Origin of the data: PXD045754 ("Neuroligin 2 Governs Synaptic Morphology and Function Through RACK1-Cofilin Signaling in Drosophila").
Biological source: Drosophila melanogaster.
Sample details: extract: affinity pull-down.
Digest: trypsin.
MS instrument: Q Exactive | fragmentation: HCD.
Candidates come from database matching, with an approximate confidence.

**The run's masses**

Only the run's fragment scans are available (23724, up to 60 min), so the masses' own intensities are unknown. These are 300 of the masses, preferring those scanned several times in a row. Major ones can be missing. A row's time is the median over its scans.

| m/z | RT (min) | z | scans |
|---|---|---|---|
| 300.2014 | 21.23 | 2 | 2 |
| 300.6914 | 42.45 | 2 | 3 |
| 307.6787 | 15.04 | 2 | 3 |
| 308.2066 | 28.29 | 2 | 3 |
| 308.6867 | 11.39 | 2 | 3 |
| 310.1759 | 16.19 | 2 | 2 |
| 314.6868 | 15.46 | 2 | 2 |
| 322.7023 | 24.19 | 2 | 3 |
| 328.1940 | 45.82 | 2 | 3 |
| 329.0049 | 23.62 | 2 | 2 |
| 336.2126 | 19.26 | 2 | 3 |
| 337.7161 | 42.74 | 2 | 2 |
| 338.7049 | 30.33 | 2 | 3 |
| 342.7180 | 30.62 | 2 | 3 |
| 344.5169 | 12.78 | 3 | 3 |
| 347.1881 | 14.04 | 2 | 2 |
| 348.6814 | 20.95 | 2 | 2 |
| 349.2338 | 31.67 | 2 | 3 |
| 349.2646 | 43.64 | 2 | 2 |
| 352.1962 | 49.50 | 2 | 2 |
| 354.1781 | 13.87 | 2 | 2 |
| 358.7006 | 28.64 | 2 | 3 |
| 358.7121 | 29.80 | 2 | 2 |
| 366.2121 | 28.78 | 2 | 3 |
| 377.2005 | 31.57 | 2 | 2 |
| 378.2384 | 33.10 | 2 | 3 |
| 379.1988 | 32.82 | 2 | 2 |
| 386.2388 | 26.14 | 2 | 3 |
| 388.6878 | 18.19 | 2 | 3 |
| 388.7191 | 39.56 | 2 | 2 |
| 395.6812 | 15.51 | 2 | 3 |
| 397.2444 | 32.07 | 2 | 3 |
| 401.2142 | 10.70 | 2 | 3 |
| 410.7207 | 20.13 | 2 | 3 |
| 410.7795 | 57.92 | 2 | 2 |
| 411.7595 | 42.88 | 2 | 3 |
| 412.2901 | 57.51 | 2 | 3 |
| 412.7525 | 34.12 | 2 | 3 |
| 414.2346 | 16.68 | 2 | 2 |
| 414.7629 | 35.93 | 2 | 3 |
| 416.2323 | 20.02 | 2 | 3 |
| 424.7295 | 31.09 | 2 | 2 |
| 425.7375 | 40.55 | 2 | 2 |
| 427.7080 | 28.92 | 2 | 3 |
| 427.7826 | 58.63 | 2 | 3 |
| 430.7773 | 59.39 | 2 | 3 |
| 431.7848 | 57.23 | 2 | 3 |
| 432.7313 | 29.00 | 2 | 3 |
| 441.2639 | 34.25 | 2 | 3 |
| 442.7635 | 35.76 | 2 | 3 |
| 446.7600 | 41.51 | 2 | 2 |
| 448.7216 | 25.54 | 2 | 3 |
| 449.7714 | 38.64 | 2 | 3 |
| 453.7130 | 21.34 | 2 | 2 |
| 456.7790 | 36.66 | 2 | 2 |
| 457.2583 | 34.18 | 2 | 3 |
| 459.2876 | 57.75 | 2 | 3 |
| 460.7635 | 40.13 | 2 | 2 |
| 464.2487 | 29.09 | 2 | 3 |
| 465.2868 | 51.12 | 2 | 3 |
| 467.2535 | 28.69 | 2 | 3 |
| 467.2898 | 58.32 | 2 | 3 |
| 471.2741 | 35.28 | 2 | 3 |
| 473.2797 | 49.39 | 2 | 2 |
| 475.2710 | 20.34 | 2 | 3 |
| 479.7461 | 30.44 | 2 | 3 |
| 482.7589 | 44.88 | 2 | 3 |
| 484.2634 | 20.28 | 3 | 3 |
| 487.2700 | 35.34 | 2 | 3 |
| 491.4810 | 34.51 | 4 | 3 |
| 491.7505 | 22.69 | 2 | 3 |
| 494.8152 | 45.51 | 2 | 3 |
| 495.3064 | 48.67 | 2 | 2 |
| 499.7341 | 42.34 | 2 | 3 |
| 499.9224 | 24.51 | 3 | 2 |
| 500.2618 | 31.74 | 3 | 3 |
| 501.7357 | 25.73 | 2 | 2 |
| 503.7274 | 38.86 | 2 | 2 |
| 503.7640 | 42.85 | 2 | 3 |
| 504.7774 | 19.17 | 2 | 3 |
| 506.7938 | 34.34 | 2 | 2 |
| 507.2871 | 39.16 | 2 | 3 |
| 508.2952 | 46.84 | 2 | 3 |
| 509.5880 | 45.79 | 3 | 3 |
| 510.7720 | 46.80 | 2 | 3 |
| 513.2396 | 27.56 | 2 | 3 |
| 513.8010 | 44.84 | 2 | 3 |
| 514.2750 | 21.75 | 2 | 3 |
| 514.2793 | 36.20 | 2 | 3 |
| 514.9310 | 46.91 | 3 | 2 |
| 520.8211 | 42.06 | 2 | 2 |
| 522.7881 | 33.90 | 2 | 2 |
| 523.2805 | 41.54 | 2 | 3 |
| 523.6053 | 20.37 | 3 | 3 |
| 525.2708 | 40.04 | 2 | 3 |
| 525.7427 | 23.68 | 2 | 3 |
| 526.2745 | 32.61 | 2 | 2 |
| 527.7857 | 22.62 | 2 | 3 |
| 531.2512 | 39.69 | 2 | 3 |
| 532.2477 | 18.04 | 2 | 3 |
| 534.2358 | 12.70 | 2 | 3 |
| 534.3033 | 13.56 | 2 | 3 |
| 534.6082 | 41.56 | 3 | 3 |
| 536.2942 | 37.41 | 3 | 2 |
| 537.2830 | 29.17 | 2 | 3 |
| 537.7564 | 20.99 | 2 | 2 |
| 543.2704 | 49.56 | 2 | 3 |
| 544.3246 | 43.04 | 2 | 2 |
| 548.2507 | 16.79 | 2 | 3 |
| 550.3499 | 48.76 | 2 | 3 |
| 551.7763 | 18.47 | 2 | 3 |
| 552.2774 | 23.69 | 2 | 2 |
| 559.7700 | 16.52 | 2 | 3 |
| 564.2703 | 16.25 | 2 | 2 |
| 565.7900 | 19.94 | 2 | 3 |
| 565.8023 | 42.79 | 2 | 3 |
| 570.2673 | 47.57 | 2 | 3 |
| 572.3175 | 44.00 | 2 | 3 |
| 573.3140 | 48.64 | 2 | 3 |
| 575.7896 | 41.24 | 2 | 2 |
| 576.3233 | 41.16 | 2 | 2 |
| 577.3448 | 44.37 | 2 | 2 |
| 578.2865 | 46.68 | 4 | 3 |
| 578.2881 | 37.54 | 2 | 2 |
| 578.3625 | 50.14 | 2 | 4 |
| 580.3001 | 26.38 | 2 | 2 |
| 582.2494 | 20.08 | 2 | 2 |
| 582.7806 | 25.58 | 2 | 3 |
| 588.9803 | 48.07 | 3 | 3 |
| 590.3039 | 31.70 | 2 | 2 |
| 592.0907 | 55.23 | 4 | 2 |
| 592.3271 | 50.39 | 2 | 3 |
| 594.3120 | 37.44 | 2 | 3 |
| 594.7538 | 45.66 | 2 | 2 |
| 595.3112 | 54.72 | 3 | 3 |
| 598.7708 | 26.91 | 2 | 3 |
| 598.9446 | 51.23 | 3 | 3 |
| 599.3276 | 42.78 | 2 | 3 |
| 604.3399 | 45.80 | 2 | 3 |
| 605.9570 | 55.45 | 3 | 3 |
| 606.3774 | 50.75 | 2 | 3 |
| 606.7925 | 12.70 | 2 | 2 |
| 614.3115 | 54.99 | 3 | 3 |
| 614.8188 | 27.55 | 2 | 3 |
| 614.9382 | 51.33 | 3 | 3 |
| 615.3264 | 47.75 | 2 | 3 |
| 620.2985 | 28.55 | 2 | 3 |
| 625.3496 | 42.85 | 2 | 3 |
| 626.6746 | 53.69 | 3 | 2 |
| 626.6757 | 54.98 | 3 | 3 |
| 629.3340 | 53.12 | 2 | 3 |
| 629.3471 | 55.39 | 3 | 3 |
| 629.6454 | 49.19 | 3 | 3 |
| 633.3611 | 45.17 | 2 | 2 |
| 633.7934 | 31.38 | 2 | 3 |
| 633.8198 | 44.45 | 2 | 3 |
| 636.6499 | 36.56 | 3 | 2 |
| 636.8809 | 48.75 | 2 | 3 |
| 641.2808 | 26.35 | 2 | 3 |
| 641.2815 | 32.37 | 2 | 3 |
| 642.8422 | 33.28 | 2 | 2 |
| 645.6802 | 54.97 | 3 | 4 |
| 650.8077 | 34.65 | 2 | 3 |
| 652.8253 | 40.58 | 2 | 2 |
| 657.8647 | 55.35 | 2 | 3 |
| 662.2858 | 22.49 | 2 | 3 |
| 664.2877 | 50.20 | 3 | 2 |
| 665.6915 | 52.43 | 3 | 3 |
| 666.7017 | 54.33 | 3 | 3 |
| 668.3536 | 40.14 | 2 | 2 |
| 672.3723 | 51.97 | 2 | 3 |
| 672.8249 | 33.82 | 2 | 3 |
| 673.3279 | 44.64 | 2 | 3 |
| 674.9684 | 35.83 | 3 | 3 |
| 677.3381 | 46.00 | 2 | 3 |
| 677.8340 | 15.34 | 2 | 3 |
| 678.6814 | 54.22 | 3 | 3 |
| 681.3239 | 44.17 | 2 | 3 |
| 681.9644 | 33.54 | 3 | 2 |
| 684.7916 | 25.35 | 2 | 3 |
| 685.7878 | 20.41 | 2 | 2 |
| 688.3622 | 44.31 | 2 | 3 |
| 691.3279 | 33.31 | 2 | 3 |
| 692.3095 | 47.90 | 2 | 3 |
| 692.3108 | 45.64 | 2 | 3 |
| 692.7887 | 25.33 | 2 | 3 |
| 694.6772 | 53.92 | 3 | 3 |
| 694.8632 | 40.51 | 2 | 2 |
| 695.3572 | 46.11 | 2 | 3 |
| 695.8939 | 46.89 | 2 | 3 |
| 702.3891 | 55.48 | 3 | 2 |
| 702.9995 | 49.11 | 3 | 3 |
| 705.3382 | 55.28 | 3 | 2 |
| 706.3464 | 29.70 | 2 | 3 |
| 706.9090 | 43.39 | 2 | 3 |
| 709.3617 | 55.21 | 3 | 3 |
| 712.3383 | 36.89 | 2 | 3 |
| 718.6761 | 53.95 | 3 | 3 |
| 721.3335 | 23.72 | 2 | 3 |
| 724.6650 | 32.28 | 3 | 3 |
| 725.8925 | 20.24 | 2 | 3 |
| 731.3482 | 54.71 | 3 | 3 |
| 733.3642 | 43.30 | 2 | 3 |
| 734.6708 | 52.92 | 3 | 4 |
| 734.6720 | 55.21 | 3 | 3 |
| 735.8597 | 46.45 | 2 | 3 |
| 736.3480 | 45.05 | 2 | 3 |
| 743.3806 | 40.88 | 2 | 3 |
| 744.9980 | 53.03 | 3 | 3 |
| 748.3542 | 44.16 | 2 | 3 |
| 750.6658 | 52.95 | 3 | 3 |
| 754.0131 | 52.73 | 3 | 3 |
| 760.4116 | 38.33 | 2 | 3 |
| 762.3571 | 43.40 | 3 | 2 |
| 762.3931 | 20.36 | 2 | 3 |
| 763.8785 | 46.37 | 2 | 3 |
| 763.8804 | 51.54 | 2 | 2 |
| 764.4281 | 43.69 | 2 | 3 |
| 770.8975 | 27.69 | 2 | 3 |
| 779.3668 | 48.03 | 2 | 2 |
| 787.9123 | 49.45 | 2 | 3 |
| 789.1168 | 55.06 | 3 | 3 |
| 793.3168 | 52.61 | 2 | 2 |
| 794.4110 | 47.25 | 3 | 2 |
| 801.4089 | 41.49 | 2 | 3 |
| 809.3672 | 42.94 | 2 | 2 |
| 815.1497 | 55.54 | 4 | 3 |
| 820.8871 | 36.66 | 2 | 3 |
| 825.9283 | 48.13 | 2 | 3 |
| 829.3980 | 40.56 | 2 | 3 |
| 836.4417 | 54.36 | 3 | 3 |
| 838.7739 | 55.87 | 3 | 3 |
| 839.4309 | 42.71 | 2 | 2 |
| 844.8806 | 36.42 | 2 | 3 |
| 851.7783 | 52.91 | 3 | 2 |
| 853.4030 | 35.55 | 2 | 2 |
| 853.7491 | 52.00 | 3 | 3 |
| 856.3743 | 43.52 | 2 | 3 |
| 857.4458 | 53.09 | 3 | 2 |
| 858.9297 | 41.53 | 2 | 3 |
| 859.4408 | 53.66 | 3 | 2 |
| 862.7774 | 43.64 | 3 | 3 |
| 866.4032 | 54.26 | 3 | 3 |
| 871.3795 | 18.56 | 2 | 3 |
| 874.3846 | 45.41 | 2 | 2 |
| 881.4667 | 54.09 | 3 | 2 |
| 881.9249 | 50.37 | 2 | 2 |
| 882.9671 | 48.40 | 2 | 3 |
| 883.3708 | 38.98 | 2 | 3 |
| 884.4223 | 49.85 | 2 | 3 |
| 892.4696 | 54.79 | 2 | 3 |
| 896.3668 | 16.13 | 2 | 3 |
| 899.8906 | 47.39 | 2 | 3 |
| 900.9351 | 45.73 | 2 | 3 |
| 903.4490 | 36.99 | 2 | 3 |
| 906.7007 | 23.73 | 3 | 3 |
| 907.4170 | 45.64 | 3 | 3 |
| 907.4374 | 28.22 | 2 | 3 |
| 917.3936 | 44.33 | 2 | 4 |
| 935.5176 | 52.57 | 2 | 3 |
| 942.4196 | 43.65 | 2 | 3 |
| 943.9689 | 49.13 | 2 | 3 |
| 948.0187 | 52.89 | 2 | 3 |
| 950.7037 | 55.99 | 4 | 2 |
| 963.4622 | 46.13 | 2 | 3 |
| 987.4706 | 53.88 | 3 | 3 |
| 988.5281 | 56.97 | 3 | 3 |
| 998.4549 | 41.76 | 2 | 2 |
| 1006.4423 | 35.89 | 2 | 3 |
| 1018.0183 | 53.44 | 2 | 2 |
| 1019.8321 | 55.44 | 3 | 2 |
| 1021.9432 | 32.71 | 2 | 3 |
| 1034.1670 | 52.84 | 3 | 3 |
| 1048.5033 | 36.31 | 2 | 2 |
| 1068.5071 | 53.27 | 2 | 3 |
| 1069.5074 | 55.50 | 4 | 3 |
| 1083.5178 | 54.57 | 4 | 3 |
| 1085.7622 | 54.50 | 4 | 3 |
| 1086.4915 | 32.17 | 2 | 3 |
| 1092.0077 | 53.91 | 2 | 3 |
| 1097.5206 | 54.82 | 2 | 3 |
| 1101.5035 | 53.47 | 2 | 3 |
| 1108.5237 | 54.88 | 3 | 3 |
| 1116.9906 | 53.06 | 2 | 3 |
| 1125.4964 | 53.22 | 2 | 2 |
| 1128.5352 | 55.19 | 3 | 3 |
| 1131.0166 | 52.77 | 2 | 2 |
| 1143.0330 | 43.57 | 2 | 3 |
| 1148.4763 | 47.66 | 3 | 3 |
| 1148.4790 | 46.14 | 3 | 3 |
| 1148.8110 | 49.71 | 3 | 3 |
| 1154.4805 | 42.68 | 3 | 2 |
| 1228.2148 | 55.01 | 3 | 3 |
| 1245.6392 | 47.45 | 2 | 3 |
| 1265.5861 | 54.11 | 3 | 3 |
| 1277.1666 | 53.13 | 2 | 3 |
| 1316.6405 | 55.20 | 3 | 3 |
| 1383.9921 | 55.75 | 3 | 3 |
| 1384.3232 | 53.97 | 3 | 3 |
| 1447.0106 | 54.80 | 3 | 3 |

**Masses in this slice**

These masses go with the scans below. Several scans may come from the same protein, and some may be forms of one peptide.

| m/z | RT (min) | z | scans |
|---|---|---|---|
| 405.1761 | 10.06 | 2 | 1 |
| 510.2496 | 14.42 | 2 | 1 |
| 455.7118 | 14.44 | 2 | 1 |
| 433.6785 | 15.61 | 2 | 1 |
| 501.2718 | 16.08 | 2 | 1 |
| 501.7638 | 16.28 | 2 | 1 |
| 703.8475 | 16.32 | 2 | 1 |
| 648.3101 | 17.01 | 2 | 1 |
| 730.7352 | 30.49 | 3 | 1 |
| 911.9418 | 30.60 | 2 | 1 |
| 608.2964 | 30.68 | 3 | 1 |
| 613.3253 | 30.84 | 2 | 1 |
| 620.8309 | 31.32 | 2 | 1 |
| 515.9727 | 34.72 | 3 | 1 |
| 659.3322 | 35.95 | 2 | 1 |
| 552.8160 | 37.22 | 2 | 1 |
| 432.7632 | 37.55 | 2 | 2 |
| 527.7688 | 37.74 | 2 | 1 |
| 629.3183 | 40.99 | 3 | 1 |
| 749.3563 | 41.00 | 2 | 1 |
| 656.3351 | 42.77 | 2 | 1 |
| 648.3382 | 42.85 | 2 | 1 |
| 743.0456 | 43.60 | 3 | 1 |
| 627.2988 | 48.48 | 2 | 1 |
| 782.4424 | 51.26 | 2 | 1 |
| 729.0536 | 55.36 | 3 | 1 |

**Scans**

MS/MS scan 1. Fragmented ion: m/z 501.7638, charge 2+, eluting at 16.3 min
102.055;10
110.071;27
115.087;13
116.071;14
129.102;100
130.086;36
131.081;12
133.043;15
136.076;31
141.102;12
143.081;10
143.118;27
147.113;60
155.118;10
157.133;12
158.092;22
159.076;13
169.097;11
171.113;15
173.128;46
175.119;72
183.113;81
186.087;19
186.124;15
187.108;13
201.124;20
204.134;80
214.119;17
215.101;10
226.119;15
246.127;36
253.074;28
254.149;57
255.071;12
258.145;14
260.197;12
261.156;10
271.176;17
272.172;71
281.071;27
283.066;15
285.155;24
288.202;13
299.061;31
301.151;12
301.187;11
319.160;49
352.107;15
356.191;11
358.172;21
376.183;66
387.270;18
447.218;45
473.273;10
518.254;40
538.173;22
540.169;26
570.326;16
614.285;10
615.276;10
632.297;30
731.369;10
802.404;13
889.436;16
Explained peaks:
| m/z | ion |
|---|---|
| 115.087 | int AA-CO |
| 129.102 | y1-H2O |
| 130.086 | y1-NH3 |
| 131.081 | int SA-CO |
| 143.081 | int AA |
| 143.118 | int AV-CO |
| 147.113 | y1 |
| 158.092 | int NA-CO |
| 159.076 | int SA |
| 171.113 | int AV |
| 173.128 | a2 |
| 183.113 | b2-H2O |
| 186.087 | int NA |
| 186.124 | y2-H2O |
| 187.108 | y2-NH3 |
| 201.124 | b2 |
| 204.134 | y2 |
| 214.119 | int VN |
| 254.149 | b3-H2O |
| 258.145 | int SAV |
| 285.155 | int AVN |
| 301.151 | y3-H2O |
| 319.160 | y3 |
| 356.191 | int AVNA |
| 358.172 | y4-H2O |
| 376.183 | y4 |
| 447.218 | y5 |
| 518.254 | y6 |
| 615.276 | y7-NH3 |
| 632.297 | y7 |
| 731.369 | y8 |
| 802.404 | y9 |
| 889.436 | y10 |
Proposed sequence: ISAVNAAGN(deam)GK - almost certain, 98%

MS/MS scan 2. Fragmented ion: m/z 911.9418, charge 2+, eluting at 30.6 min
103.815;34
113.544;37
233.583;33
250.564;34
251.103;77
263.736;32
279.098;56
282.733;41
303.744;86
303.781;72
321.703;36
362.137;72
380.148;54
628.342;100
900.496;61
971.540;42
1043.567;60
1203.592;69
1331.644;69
Explained peaks:
| m/z | ion |
|---|---|
| 251.103 | a2 |
| 279.098 | b2 |
| 362.137 | b3-H2O |
| 380.148 | b3 |
| 628.342 | y6 |
| 900.496 | y9 |
| 971.540 | y10 |
Proposed sequence: DYTLQC(cam)AASGKPSPTAR - highly likely, 90%

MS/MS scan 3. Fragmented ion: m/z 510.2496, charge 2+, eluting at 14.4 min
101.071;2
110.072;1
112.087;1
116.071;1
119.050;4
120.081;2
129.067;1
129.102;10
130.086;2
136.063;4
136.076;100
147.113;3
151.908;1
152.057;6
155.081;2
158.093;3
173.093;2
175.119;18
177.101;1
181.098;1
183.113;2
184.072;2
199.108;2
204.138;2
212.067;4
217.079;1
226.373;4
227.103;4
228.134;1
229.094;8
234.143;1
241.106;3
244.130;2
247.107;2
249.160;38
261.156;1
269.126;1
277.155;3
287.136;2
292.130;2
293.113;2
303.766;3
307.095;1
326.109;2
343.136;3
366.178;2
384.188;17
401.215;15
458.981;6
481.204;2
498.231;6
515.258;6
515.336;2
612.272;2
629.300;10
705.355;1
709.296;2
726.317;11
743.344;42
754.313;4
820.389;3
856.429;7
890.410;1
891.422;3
Explained peaks:
| m/z | ion |
|---|---|
| 112.087 | imm(R-NH3) |
| 136.076 | imm(Y) |
| 158.093 | y1-NH3 |
| 175.119 | y1 |
| 199.108 | int PE-CO |
| 227.103 | int PE |
| 228.134 | int IN |
| 229.094 | int NN |
| 249.160 | a2 |
| 277.155 | b2 |
| 287.136 | y2-NH3 |
| 343.136 | int NNN |
| 384.188 | y3-NH3 |
| 401.215 | y3 |
| 498.231 | y4-NH3 |
| 515.258 | y4 |
| 612.272 | y5-NH3 |
| 629.300 | y5 |
| 726.317 | y6-NH3 |
| 743.344 | y6 |
| 856.429 | y7 |
Proposed sequence: YINNNPER - almost certain, 99%

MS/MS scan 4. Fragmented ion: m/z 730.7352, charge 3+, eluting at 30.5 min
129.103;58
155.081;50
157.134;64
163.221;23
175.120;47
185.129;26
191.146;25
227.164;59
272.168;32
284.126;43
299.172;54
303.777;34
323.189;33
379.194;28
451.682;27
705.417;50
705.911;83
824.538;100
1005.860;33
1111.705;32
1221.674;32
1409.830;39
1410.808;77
Explained peaks:
| m/z | ion |
|---|---|
| 157.134 | a2 |
| 175.120 | y1 |
| 185.129 | b2 |
| 272.168 | y2 |
| 284.126 | int PGE |
| 299.172 | b3 |
| 705.417 | y13^2+ |
| 824.538 | y7 |
| 1409.830 | y13 |
Proposed sequence: AINAAGPGEPSDASKPIITKPR - highly likely, 90%

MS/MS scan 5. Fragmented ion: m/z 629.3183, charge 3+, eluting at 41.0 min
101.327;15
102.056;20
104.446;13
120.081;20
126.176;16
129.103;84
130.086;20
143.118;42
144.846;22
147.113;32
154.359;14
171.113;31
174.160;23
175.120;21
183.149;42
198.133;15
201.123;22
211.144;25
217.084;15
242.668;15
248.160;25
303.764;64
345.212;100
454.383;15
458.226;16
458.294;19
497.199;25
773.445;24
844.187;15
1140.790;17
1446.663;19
Explained peaks:
| m/z | ion |
|---|---|
| 102.056 | imm(E) |
| 129.103 | y1-H2O |
| 130.086 | y1-NH3 |
| 143.118 | a2 |
| 147.113 | y1 |
| 171.113 | b2 |
| 248.160 | y2 |
| 345.212 | y3 |
| 458.294 | y4 |
| 773.445 | y7 |
Proposed sequence: AVNSEGESEPLVTDIPTK - highly likely, 90%

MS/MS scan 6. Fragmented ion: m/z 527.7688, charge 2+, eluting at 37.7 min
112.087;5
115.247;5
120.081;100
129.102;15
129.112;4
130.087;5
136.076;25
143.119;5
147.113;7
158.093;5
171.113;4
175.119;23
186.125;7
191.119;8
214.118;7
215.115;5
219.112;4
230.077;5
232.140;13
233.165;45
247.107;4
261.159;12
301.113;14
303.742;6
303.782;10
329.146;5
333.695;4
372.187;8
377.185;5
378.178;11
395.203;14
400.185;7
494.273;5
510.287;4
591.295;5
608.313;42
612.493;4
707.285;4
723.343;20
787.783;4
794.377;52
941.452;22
Explained peaks:
| m/z | ion |
|---|---|
| 112.087 | imm(R-NH3) |
| 120.081 | imm(F) |
| 129.112 | imm(R) |
| 136.076 | imm(Y) |
| 158.093 | y1-NH3 |
| 175.119 | y1 |
| 186.125 | int NV-CO |
| 191.119 | int FA-CO |
| 214.118 | int NV |
| 215.115 | y2-NH3 |
| 219.112 | int FA |
| 230.077 | int DN |
| 232.140 | y2 |
| 233.165 | a2 |
| 261.159 | b2 |
| 301.113 | int ADN |
| 329.146 | int DNV |
| 377.185 | int NVY |
| 378.178 | y3-NH3 |
| 395.203 | y3 |
| 400.185 | int ADNV |
| 494.273 | y4 |
| 608.313 | y5 |
| 723.343 | y6 |
| 794.377 | y7 |
| 941.452 | y8 |
Proposed sequence: IFADNVYGR - almost certain, 99%

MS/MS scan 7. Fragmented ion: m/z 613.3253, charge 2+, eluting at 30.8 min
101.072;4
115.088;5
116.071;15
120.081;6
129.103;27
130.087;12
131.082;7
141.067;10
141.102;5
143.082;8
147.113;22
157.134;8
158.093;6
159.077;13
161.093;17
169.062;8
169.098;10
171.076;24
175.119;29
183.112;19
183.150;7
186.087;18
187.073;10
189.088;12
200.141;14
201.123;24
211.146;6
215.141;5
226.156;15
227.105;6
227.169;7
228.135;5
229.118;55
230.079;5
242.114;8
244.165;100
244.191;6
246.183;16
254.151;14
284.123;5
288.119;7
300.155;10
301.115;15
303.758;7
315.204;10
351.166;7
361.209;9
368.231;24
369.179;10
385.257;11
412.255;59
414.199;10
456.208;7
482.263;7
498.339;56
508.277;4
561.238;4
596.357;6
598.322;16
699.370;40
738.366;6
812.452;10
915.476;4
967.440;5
Explained peaks:
| m/z | ion |
|---|---|
| 129.103 | y1-H2O |
| 130.087 | y1-NH3 |
| 147.113 | y1 |
| 201.123 | a2 |
| 226.156 | y2-H2O |
| 229.118 | b2 |
| 244.165 | y2 |
| 284.123 | int GEP |
| 288.119 | int TGE |
| 300.155 | b3 |
| 301.115 | int DAN |
| 315.204 | y3 |
| 412.255 | y4 |
| 414.199 | b4 |
| 598.322 | y6 |
| 699.370 | y7 |
| 812.452 | y8 |
Proposed sequence: LDANITGEPAPK - almost certain, 99%
Probably co-isolated: TSANDTEFDVK, charge 2, m/z 613.78; its peaks: b2 189.088, y2 246.183, y3 361.209, y4 508.277, y6 738.366, y8 967.440

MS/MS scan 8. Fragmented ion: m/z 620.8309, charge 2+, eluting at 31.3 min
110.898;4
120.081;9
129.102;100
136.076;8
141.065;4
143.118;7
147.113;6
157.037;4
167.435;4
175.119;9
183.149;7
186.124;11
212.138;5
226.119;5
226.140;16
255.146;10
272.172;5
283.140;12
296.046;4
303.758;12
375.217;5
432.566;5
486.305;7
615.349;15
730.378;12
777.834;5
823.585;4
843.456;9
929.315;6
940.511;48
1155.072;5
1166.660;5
Explained peaks:
| m/z | ion |
|---|---|
| 175.119 | y1 |
| 255.146 | y2-NH3 |
| 272.172 | y2 |
| 283.140 | b3-H2O |
| 486.305 | y4 |
| 615.349 | y5 |
| 730.378 | y6 |
| 843.456 | y7 |
| 940.511 | y8 |
Proposed sequence: DGKPIDETLPR - almost certain, 99%

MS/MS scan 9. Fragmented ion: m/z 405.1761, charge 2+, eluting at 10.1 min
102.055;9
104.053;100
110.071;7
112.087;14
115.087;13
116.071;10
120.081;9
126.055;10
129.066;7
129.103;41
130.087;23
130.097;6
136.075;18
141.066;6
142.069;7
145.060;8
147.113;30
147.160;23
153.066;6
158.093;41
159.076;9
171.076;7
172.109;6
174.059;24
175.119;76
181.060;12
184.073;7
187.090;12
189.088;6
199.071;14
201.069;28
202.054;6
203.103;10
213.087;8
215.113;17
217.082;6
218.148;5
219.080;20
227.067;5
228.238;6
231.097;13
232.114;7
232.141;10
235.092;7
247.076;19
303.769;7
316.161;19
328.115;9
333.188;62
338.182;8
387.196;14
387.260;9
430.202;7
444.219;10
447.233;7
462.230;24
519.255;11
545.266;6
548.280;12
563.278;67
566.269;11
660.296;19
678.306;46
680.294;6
Explained peaks:
| m/z | ion |
|---|---|
| 102.055 | imm(E) |
| 104.053 | imm(M) |
| 112.087 | imm(R-NH3) |
| 141.066 | int TG-H2O |
| 158.093 | y1-NH3 |
| 159.076 | int TG |
| 175.119 | y1 |
| 189.088 | int DT-CO |
| 199.071 | int DT-H2O |
| 203.103 | int TE-CO |
| 213.087 | int TE-H2O |
| 215.113 | y2-NH3 |
| 217.082 | int DT |
| 219.080 | a2 |
| 231.097 | int TE |
| 232.141 | y2 |
| 247.076 | b2 |
| 316.161 | y3-NH3 |
| 333.188 | y3 |
| 444.219 | y4-H2O |
| 462.230 | y4 |
| 545.266 | y5-H2O |
| 563.278 | y5 |
| 660.296 | y6-H2O |
| 678.306 | y6 |
Proposed sequence: MDTETGR - almost certain, 99%

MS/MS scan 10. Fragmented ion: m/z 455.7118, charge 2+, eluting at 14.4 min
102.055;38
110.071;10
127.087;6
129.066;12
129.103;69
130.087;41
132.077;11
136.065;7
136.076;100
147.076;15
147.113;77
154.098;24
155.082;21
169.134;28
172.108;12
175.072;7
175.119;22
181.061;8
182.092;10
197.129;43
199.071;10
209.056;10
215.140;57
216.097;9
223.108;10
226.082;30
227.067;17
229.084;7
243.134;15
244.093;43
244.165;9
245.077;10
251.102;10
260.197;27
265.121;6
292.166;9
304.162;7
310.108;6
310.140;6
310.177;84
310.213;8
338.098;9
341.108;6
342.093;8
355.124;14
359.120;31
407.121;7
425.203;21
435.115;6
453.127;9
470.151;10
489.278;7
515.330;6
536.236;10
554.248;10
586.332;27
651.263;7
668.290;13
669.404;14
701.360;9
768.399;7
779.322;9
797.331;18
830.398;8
Explained peaks:
| m/z | ion |
|---|---|
| 102.055 | imm(E) |
| 129.103 | y1-H2O |
| 130.087 | y1-NH3 |
| 136.076 | imm(Y) |
| 147.113 | y1 |
| 215.140 | a2 |
| 243.134 | b2 |
| 292.166 | y2-H2O |
| 310.177 | y2 |
| 341.108 | int NED-H2O |
| 359.120 | int NED |
| 425.203 | y3 |
| 536.236 | y4-H2O |
| 554.248 | y4 |
| 651.263 | y5-NH3 |
| 668.290 | y5 |
| 779.322 | y6-H2O |
| 797.331 | y6 |
Proposed sequence: IENEDYK - almost certain, 99%

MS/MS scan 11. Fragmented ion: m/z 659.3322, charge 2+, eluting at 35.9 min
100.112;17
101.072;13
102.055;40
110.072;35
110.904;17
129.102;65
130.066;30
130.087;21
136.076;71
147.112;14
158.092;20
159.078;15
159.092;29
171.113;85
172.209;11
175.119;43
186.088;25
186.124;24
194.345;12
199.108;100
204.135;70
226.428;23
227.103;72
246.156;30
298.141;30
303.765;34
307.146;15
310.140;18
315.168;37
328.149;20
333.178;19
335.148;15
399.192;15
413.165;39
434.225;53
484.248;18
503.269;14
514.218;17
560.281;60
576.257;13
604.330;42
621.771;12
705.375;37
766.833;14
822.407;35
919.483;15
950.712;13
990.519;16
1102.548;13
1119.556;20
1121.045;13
Explained peaks:
| m/z | ion |
|---|---|
| 102.055 | imm(E) |
| 129.102 | y1-H2O |
| 130.087 | y1-NH3 |
| 147.112 | y1 |
| 159.078 | int TG |
| 171.113 | a2 |
| 186.124 | y2-H2O |
| 199.108 | b2 |
| 204.135 | y2 |
| 227.103 | int PE |
| 298.141 | int PEA |
| 310.140 | b3-H2O |
| 315.168 | y3-H2O |
| 328.149 | b3 |
| 333.178 | y3 |
| 399.192 | b4 |
| 413.165 | int PEAD |
| 434.225 | y4 |
| 514.218 | b5 |
| 560.281 | y11^2+ |
| 604.330 | y6 |
| 705.375 | y7 |
| 919.483 | y9 |
| 990.519 | y10 |
| 1119.556 | y11 |
Proposed sequence: TPEADVTGLTEGK - almost certain, 99%

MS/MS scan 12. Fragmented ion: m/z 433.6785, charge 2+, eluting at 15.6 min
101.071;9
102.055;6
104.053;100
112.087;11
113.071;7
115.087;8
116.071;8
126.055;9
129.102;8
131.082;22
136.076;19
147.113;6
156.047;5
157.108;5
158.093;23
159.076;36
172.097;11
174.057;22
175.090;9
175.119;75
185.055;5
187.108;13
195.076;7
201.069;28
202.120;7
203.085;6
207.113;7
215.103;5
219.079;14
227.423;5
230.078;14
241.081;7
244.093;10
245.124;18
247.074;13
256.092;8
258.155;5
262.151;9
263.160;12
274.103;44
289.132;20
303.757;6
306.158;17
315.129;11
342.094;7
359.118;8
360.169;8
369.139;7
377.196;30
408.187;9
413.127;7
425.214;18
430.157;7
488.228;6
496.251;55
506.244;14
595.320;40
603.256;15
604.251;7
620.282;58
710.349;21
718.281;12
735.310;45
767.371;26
Explained peaks:
| m/z | ion |
|---|---|
| 102.055 | imm(E) |
| 104.053 | imm(M) |
| 112.087 | imm(R-NH3) |
| 157.108 | y1-H2O |
| 158.093 | y1-NH3 |
| 175.090 | int AM-CO |
| 175.119 | y1 |
| 203.085 | int AM |
| 219.079 | a2 |
| 230.078 | int DN |
| 244.093 | int NE |
| 247.074 | b2 |
| 289.132 | y2-NH3 |
| 306.158 | y2 |
| 315.129 | int NEA |
| 359.118 | int DNE |
| 360.169 | y3-NH3 |
| 377.196 | y3 |
| 430.157 | int DNEA |
| 488.228 | y4-H2O |
| 506.244 | y4 |
| 603.256 | y5-NH3 |
| 620.282 | y5 |
| 718.281 | y6-NH3 |
| 735.310 | y6 |
Proposed sequence: MDNEAMR - almost certain, 99%

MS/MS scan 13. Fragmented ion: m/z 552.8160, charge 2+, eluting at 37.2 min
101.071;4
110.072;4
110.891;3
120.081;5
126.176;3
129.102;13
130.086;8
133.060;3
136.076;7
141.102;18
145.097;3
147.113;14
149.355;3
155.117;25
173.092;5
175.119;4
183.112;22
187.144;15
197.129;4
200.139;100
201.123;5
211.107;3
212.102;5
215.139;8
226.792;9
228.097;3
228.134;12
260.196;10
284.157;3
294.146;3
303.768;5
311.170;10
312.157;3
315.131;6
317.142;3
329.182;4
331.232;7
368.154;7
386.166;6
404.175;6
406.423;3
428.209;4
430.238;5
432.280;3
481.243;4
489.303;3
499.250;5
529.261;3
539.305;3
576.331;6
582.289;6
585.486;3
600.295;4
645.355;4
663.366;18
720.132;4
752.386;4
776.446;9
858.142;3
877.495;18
Explained peaks:
| m/z | ion |
|---|---|
| 129.102 | y1-H2O |
| 130.086 | y1-NH3 |
| 145.097 | int TA-CO |
| 147.113 | y1 |
| 173.092 | int TA |
| 183.112 | int LS-H2O |
| 187.144 | int IT-CO |
| 197.129 | int IT-H2O |
| 200.139 | a2 |
| 201.123 | int LS |
| 211.107 | b2-NH3 |
| 215.139 | int IT |
| 228.134 | b2 |
| 260.196 | y2 |
| 311.170 | b3-H2O |
| 312.157 | b3-NH3 |
| 317.142 | int SGTA |
| 329.182 | b3 |
| 331.232 | y3 |
| 432.280 | y4 |
| 489.303 | y5 |
| 576.331 | y6 |
| 645.355 | y7-H2O |
| 663.366 | y7 |
| 776.446 | y8 |
| 877.495 | y9 |
Proposed sequence: NITLSSGTALK - almost certain, 99%

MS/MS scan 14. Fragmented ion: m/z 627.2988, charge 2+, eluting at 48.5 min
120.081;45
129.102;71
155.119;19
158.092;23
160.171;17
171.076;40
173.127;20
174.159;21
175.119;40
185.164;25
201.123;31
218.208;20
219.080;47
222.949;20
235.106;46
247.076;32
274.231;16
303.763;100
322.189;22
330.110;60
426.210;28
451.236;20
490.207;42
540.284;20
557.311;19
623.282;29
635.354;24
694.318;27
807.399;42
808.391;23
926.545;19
Explained peaks:
| m/z | ion |
|---|---|
| 120.081 | imm(F) |
| 158.092 | y1-NH3 |
| 175.119 | y1 |
| 219.080 | a2 |
| 247.076 | b2 |
| 322.189 | y2 |
| 330.110 | b3-H2O |
| 451.236 | y3 |
| 623.282 | y5 |
| 694.318 | y6 |
| 807.399 | y7 |
Proposed sequence: DMTVIAGDEFR - highly likely, 90%

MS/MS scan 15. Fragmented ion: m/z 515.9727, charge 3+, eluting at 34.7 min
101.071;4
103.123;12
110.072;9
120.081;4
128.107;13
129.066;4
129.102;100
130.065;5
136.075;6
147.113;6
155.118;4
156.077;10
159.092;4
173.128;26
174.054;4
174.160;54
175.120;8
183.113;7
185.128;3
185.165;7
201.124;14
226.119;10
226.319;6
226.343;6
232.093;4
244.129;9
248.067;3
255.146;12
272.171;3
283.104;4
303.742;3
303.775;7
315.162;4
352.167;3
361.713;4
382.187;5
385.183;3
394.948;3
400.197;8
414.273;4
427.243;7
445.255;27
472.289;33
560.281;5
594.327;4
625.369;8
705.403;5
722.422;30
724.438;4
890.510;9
Explained peaks:
| m/z | ion |
|---|---|
| 129.102 | y1-H2O |
| 147.113 | y1 |
| 173.128 | a2 |
| 183.113 | b2-H2O |
| 201.124 | b2 |
| 361.713 | y7^2+ |
| 414.273 | y4 |
| 625.369 | y6 |
| 705.403 | y7-NH3 |
| 722.422 | y7 |
| 890.510 | y9 |
Proposed sequence: VTVIDKPAPPNGPLK - highly likely, 90%

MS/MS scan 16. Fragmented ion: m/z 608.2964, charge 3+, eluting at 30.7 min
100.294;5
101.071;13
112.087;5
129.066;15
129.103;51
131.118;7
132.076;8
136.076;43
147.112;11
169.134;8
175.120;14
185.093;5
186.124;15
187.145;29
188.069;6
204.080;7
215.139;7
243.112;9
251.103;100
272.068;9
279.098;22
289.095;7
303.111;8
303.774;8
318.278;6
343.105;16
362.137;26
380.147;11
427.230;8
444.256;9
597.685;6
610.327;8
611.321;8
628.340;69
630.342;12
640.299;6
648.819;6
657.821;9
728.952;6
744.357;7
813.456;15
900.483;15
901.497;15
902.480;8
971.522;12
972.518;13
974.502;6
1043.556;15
The same neutral mass as scan 2, at another charge and at about the same time. Recurring here: scan 2's b2, b3, y6, y9 and y10.
Explained peaks:
| m/z | ion |
|---|---|
| 101.071 | imm(Q) |
| 112.087 | imm(R-NH3) |
| 136.076 | imm(Y) |
| 175.120 | y1 |
| 185.093 | int PS |
| 186.124 | int GK |
| 187.145 | int TL-CO |
| 215.139 | int TL |
| 251.103 | a2 |
| 279.098 | b2 |
| 289.095 | int QC(cam) |
| 303.111 | int C(cam)AA |
| 362.137 | b3-H2O |
| 380.147 | b3 |
| 427.230 | y4-NH3 |
| 444.256 | y4 |
| 610.327 | y6-H2O |
| 611.321 | y6-NH3 |
| 628.340 | y6 |
| 813.456 | y8 |
| 900.483 | y9 |
| 971.522 | y10 |
| 972.518 | y10 M+1 |
Proposed sequence: DYTLQC(cam)AASGKPSPTAR - almost certain, 99%

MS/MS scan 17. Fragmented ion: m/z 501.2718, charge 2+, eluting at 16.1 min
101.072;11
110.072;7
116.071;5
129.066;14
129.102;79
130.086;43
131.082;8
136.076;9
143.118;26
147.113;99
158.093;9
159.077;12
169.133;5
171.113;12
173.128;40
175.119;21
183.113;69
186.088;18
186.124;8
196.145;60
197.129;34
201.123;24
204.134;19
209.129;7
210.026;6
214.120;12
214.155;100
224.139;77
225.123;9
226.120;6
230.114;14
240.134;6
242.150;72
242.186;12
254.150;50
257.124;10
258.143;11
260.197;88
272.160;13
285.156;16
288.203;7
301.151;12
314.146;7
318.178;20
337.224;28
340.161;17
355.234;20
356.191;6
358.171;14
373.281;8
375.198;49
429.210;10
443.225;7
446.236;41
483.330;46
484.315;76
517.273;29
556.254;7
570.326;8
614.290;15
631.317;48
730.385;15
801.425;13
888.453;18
Relative to scan 1, the neutral mass is about 0.98 Da lighter. Shared peaks include that scan's b2, y1 and y2. Moved by the same mass: scan 1's y3 to 318.178, y4 to 375.198, y5 to 446.236, y6 to 517.273, y7 to 631.317.
Explained peaks:
| m/z | ion |
|---|---|
| 129.102 | y1-H2O |
| 130.086 | y1-NH3 |
| 147.113 | y1 |
| 173.128 | a2 |
| 183.113 | b2-H2O |
| 186.124 | y2-H2O |
| 201.123 | b2 |
| 204.134 | y2 |
| 240.134 | int SAV-H2O |
| 254.150 | b3-H2O |
| 257.124 | int NAA |
| 258.143 | int SAV |
| 272.160 | b3 |
| 285.156 | int AVN |
| 301.151 | y3-NH3 |
| 314.146 | int NAAG |
| 318.178 | y3 |
| 356.191 | int AVNA |
| 358.171 | y4-NH3 |
| 375.198 | y4 |
| 429.210 | y5-NH3 |
| 446.236 | y5 |
| 517.273 | y6 |
| 614.290 | y7-NH3 |
| 631.317 | y7 |
| 730.385 | y8 |
| 801.425 | y9 |
| 888.453 | y10 |
Proposed sequence: ISAVNAAGNGK - almost certain, 99%

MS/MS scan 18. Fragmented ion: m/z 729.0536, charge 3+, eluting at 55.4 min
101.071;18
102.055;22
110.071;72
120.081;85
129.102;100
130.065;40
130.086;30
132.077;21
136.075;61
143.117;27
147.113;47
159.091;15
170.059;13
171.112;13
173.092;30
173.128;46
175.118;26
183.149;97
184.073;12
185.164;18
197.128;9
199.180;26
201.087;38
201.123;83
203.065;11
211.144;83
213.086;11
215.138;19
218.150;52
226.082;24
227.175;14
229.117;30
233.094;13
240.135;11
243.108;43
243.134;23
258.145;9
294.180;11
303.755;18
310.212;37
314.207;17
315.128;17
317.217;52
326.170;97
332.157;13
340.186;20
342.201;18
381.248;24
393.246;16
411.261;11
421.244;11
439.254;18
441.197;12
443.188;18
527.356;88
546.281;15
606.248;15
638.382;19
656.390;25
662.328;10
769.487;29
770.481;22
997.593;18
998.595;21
Explained peaks:
| m/z | ion |
|---|---|
| 101.071 | imm(Q) |
| 102.055 | imm(E) |
| 129.102 | y1-H2O |
| 130.086 | y1-NH3 |
| 136.075 | imm(Y) |
| 147.113 | y1 |
| 173.092 | a2 |
| 201.087 | b2 |
| 201.123 | y2-NH3 |
| 218.150 | y2 |
| 240.135 | int GLS-H2O |
| 258.145 | int GLS |
| 310.212 | int PIV |
| 315.128 | b3 |
| 317.217 | y3 |
| 326.170 | int DPL |
| 340.186 | int IEP |
| 342.201 | int LDI |
| 381.248 | int PIVA |
| 439.254 | int PLDI |
| 441.197 | int DPLD |
| 443.188 | b4 |
| 527.356 | y5 |
| 606.248 | b5 |
| 638.382 | y6-H2O |
| 656.390 | y6 |
| 769.487 | y7 |
| 997.593 | y9 |
| 998.595 | y9 M+1 |
Proposed sequence: AENQYGLSDPLDIIEPIVAK - almost certain, 99%

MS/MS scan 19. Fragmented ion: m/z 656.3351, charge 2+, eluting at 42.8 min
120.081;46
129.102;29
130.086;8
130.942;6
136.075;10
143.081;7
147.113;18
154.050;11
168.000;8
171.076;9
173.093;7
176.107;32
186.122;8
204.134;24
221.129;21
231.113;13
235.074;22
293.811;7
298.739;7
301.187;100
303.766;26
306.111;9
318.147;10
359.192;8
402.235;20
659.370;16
Explained peaks:
| m/z | ion |
|---|---|
| 120.081 | imm(F) |
| 129.102 | y1-H2O |
| 130.086 | y1-NH3 |
| 147.113 | y1 |
| 186.122 | y2-H2O |
| 204.134 | y2 |
| 221.129 | a2 |
| 231.113 | b2-H2O |
| 235.074 | int SM(ox) |
| 301.187 | y3 |
| 306.111 | int SM(ox)A |
| 318.147 | b3-H2O |
| 359.192 | int SGLT |
| 402.235 | y4 |
| 659.370 | y7 |
Proposed sequence: FTSM(ox)AVSGLTPGK - highly likely, 90%

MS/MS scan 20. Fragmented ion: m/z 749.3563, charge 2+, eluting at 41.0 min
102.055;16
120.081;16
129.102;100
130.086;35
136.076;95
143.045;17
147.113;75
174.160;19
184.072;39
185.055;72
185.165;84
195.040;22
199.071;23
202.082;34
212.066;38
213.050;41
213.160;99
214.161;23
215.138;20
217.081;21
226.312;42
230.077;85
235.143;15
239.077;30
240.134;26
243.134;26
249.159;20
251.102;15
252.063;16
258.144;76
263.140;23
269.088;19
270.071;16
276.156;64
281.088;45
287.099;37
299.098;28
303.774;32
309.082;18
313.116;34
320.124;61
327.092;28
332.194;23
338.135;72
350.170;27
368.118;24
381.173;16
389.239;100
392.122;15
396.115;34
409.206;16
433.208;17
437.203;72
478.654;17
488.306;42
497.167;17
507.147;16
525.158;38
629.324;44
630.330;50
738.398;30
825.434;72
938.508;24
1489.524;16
Explained peaks:
| m/z | ion |
|---|---|
| 102.055 | imm(E) |
| 129.102 | y1-H2O |
| 130.086 | y1-NH3 |
| 136.076 | imm(Y) |
| 147.113 | y1 |
| 202.082 | a2 |
| 212.066 | b2-H2O |
| 213.050 | b2-NH3 |
| 230.077 | b2 |
| 258.144 | y2-H2O |
| 269.088 | b3-H2O |
| 270.071 | b3-NH3 |
| 276.156 | y2 |
| 287.099 | b3 |
| 320.124 | int SSY-H2O |
| 327.092 | b4-NH3 |
| 338.135 | int SSY |
| 350.170 | int SYV |
| 389.239 | y3 |
| 437.203 | int SSYV |
| 488.306 | y4 |
| 738.398 | y6 |
| 825.434 | y7 |
| 938.508 | y8 |
Proposed sequence: DNGGSEISSYVIEK - almost certain, 99%

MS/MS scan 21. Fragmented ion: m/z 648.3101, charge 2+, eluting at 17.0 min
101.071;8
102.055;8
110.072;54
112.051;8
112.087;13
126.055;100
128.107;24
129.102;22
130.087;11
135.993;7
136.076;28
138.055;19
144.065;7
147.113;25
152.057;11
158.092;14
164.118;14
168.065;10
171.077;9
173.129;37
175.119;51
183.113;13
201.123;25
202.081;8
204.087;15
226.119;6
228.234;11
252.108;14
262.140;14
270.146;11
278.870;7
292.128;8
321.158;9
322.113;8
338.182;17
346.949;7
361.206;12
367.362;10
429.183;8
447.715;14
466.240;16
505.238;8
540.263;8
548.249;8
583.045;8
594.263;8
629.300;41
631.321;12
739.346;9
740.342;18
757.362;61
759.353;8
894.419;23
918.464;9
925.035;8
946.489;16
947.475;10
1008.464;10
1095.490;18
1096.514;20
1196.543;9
Explained peaks:
| m/z | ion |
|---|---|
| 101.071 | imm(Q) |
| 110.072 | imm(H) |
| 112.087 | imm(R-NH3) |
| 136.076 | imm(Y) |
| 158.092 | y1-NH3 |
| 173.129 | a2 |
| 175.119 | y1 |
| 183.113 | b2-H2O |
| 201.123 | b2 |
| 202.081 | int SN |
| 252.108 | int NH |
| 270.146 | b3-H2O |
| 292.128 | int QY |
| 321.158 | y2-NH3 |
| 338.182 | y2 |
| 447.715 | y6^2+ |
| 466.240 | y3 |
| 548.249 | y8^2+ |
| 629.300 | y4 |
| 740.342 | y5-NH3 |
| 757.362 | y5 |
| 894.419 | y6 |
| 1008.464 | y7 |
| 1095.490 | y8 |
| 1196.543 | y9 |
Proposed sequence: VTSNHQYQYR - almost certain, 99%

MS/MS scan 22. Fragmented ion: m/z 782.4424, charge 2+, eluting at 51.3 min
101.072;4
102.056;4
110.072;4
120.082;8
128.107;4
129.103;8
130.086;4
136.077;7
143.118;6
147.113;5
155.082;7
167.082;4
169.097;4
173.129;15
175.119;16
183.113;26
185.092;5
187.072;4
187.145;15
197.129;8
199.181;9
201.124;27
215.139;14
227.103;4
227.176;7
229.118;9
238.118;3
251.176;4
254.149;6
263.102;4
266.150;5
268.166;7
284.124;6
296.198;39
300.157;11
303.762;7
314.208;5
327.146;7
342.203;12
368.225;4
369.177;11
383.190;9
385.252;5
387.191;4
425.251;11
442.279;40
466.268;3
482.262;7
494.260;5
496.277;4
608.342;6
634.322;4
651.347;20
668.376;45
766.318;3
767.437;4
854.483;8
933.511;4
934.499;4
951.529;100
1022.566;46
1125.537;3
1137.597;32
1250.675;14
Explained peaks:
| m/z | ion |
|---|---|
| 102.056 | imm(E) |
| 155.082 | int GP |
| 167.082 | int PS-H2O |
| 169.097 | int AP |
| 173.129 | a2 |
| 175.119 | y1 |
| 183.113 | b2-H2O |
| 185.092 | int PS |
| 187.072 | int DA |
| 187.145 | int TI-CO |
| 197.129 | int VP |
| 199.181 | int IL-CO |
| 201.124 | b2 |
| 215.139 | int TI |
| 227.103 | int PE |
| 227.176 | int IL |
| 229.118 | int LD |
| 268.166 | int GPL |
| 284.124 | int DAP |
| 296.198 | b3-H2O |
| 300.157 | int LDA |
| 314.208 | b3 |
| 342.203 | int ILD |
| 425.251 | y4-NH3 |
| 442.279 | y4 |
| 494.260 | int PEGPL |
| 651.347 | y6-NH3 |
| 668.376 | y6 |
| 767.437 | y7 |
| 854.483 | y8 |
| 933.511 | y9-H2O |
| 934.499 | y9-NH3 |
| 951.529 | y9 |
| 1022.566 | y10 |
| 1137.597 | y11 |
| 1250.675 | y12 |
Proposed sequence: VTILDAPSVPEGPLR - almost certain, 99%

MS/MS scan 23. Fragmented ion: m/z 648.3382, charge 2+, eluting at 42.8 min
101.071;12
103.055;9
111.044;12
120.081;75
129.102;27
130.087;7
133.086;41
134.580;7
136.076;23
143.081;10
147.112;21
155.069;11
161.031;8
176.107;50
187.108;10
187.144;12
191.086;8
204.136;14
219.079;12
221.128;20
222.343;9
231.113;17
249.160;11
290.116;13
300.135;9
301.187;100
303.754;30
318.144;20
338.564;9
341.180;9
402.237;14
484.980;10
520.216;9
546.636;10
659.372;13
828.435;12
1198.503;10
Against scan 19, the neutral mass is about 15.99 Da lighter. Shared peaks include scan 19's y1, y2, y3, y4 and y7.
Explained peaks:
| m/z | ion |
|---|---|
| 120.081 | imm(F) |
| 129.102 | y1-H2O |
| 130.087 | y1-NH3 |
| 147.112 | y1 |
| 187.108 | y2-NH3 |
| 191.086 | int SM-CO |
| 204.136 | y2 |
| 219.079 | int SM |
| 221.128 | a2 |
| 231.113 | b2-H2O |
| 290.116 | int SMA |
| 301.187 | y3 |
| 318.144 | b3-H2O |
| 402.237 | y4 |
| 520.216 | b5-H2O |
| 659.372 | y7 |
Proposed sequence: FTSMAVSGLTPGK - highly likely, 90%

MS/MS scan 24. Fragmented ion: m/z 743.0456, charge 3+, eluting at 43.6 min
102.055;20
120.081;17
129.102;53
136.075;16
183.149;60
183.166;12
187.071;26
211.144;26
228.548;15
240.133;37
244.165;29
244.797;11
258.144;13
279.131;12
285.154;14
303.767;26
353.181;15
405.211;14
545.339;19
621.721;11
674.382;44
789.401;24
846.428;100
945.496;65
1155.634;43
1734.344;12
Explained peaks:
| m/z | ion |
|---|---|
| 102.055 | imm(E) |
| 183.149 | int PL-CO |
| 187.071 | int EG |
| 211.144 | int PL |
| 240.133 | b3-H2O |
| 258.144 | b3 |
| 285.154 | int AVN |
| 545.339 | y5 |
| 674.382 | y6 |
| 789.401 | y7 |
| 846.428 | y8 |
| 945.496 | y9 |
| 1155.634 | y11 |
Proposed sequence: VSAVNAEGESQPLVGDESIVAR - highly likely, 90%

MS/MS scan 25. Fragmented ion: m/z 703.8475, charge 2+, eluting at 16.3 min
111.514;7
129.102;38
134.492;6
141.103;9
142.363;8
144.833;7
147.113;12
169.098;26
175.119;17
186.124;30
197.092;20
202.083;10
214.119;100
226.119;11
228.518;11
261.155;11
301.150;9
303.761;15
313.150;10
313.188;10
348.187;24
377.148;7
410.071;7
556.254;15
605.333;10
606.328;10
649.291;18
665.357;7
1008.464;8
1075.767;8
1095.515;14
Explained peaks:
| m/z | ion |
|---|---|
| 129.102 | y1-H2O |
| 147.113 | y1 |
| 186.124 | a2 |
| 197.092 | b2-NH3 |
| 202.083 | int SN |
| 214.119 | b2 |
| 261.155 | y2 |
| 301.150 | int NVS |
| 313.188 | b3 |
| 348.187 | y3 |
| 605.333 | y6 |
Proposed sequence: VNVSNSNSSGISNK - highly likely, 90%

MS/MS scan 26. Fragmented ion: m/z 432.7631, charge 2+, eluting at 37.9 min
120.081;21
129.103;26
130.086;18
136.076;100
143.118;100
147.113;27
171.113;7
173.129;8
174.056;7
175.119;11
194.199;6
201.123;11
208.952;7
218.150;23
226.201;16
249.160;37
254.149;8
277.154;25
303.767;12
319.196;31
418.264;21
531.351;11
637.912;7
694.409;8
Explained peaks:
| m/z | ion |
|---|---|
| 129.103 | y1-H2O |
| 130.086 | y1-NH3 |
| 136.076 | imm(Y) |
| 143.118 | a2 |
| 147.113 | y1 |
| 171.113 | b2 |
| 201.123 | y2-NH3 |
| 218.150 | y2 |
| 249.160 | int IY-CO |
| 277.154 | int IY |
| 319.196 | y3 |
| 418.264 | y4 |
| 531.351 | y5 |
| 694.409 | y6 |
Proposed sequence: GIYIVTAK - almost certain, 99%

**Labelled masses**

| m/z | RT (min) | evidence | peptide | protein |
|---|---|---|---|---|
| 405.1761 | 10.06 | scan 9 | MDTETGR | Bent, isoform F (D1YSG0) |
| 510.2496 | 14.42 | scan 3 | YINNNPER | Bent, isoform F (D1YSG0) |
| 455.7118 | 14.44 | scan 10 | IENEDYK | Bent, isoform F (D1YSG0) |
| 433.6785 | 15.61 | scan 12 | MDNEAMR | Bent, isoform F (D1YSG0) |
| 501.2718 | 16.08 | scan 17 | ISAVNAAGNGK | Bent, isoform F (D1YSG0) |
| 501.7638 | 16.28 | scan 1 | ISAVNAAGN(deam)GK | Bent, isoform F (D1YSG0) |
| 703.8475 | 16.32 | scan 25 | VNVSNSNSSGISNK | Bent, isoform F (D1YSG0) |
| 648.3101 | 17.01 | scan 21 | VTSNHQYQYR | Bent, isoform F (D1YSG0) |
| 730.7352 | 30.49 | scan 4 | AINAAGPGEPSDASKPIITKPR | Bent, isoform F (D1YSG0) |
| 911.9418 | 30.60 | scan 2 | DYTLQC(cam)AASGKPSPTAR | Bent, isoform F (D1YSG0) |
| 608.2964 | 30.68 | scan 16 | DYTLQC(cam)AASGKPSPTAR | Bent, isoform F (D1YSG0) |
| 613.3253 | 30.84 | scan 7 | LDANITGEPAPK | Bent, isoform F (D1YSG0) |
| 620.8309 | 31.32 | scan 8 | DGKPIDETLPR | Bent, isoform F (D1YSG0) |
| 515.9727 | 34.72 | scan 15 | VTVIDKPAPPNGPLK | Bent, isoform F (D1YSG0) |
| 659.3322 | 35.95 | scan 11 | TPEADVTGLTEGK | Bent, isoform F (D1YSG0) |
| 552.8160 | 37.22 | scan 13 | NITLSSGTALK | Bent, isoform F (D1YSG0) |
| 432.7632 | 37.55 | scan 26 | GIYIVTAK | Bent, isoform F (D1YSG0) |
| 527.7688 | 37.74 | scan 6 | IFADNVYGR | Bent, isoform F (D1YSG0) |
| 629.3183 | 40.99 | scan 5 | AVNSEGESEPLVTDIPTK | Bent, isoform F (D1YSG0) |
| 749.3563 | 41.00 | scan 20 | DNGGSEISSYVIEK | Bent, isoform F (D1YSG0) |
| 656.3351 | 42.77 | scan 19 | FTSM(ox)AVSGLTPGK | Bent, isoform F (D1YSG0) |
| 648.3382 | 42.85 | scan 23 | FTSMAVSGLTPGK | Bent, isoform F (D1YSG0) |
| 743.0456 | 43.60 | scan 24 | VSAVNAEGESQPLVGDESIVAR | Bent, isoform F (D1YSG0) |
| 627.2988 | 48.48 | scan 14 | DMTVIAGDEFR | Bent, isoform F (D1YSG0) |
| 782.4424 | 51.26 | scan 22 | VTILDAPSVPEGPLR | Bent, isoform F (D1YSG0) |
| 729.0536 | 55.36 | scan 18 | AENQYGLSDPLDIIEPIVAK | Bent, isoform F (D1YSG0) |

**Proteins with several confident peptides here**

- Scans 1, 2, 3, 4, 5, 6, 7, 8, 9, 10, 11, 12, 13, 14, 15, 16, 17, 18, 19, 20, 21, 22, 23, 24, 25 and 26: 23 peptides of Bent, isoform F (bt, D1YSG0). These scans cover residues 3844-3850, 3864-3871, 3929-3935, 3944-3956, 3964-3981, 4365-4386, 4448-4455, 4694-4716, 4852-4873, 5067-5081, 5364-5378, 5410-5416, 5984-5997, 6126-6146, 6865-6875, 7025-7044, 7270-7286, 7891-7903, 7909-7917, 8583-8596 and 8874-8884 of its 8933 residues.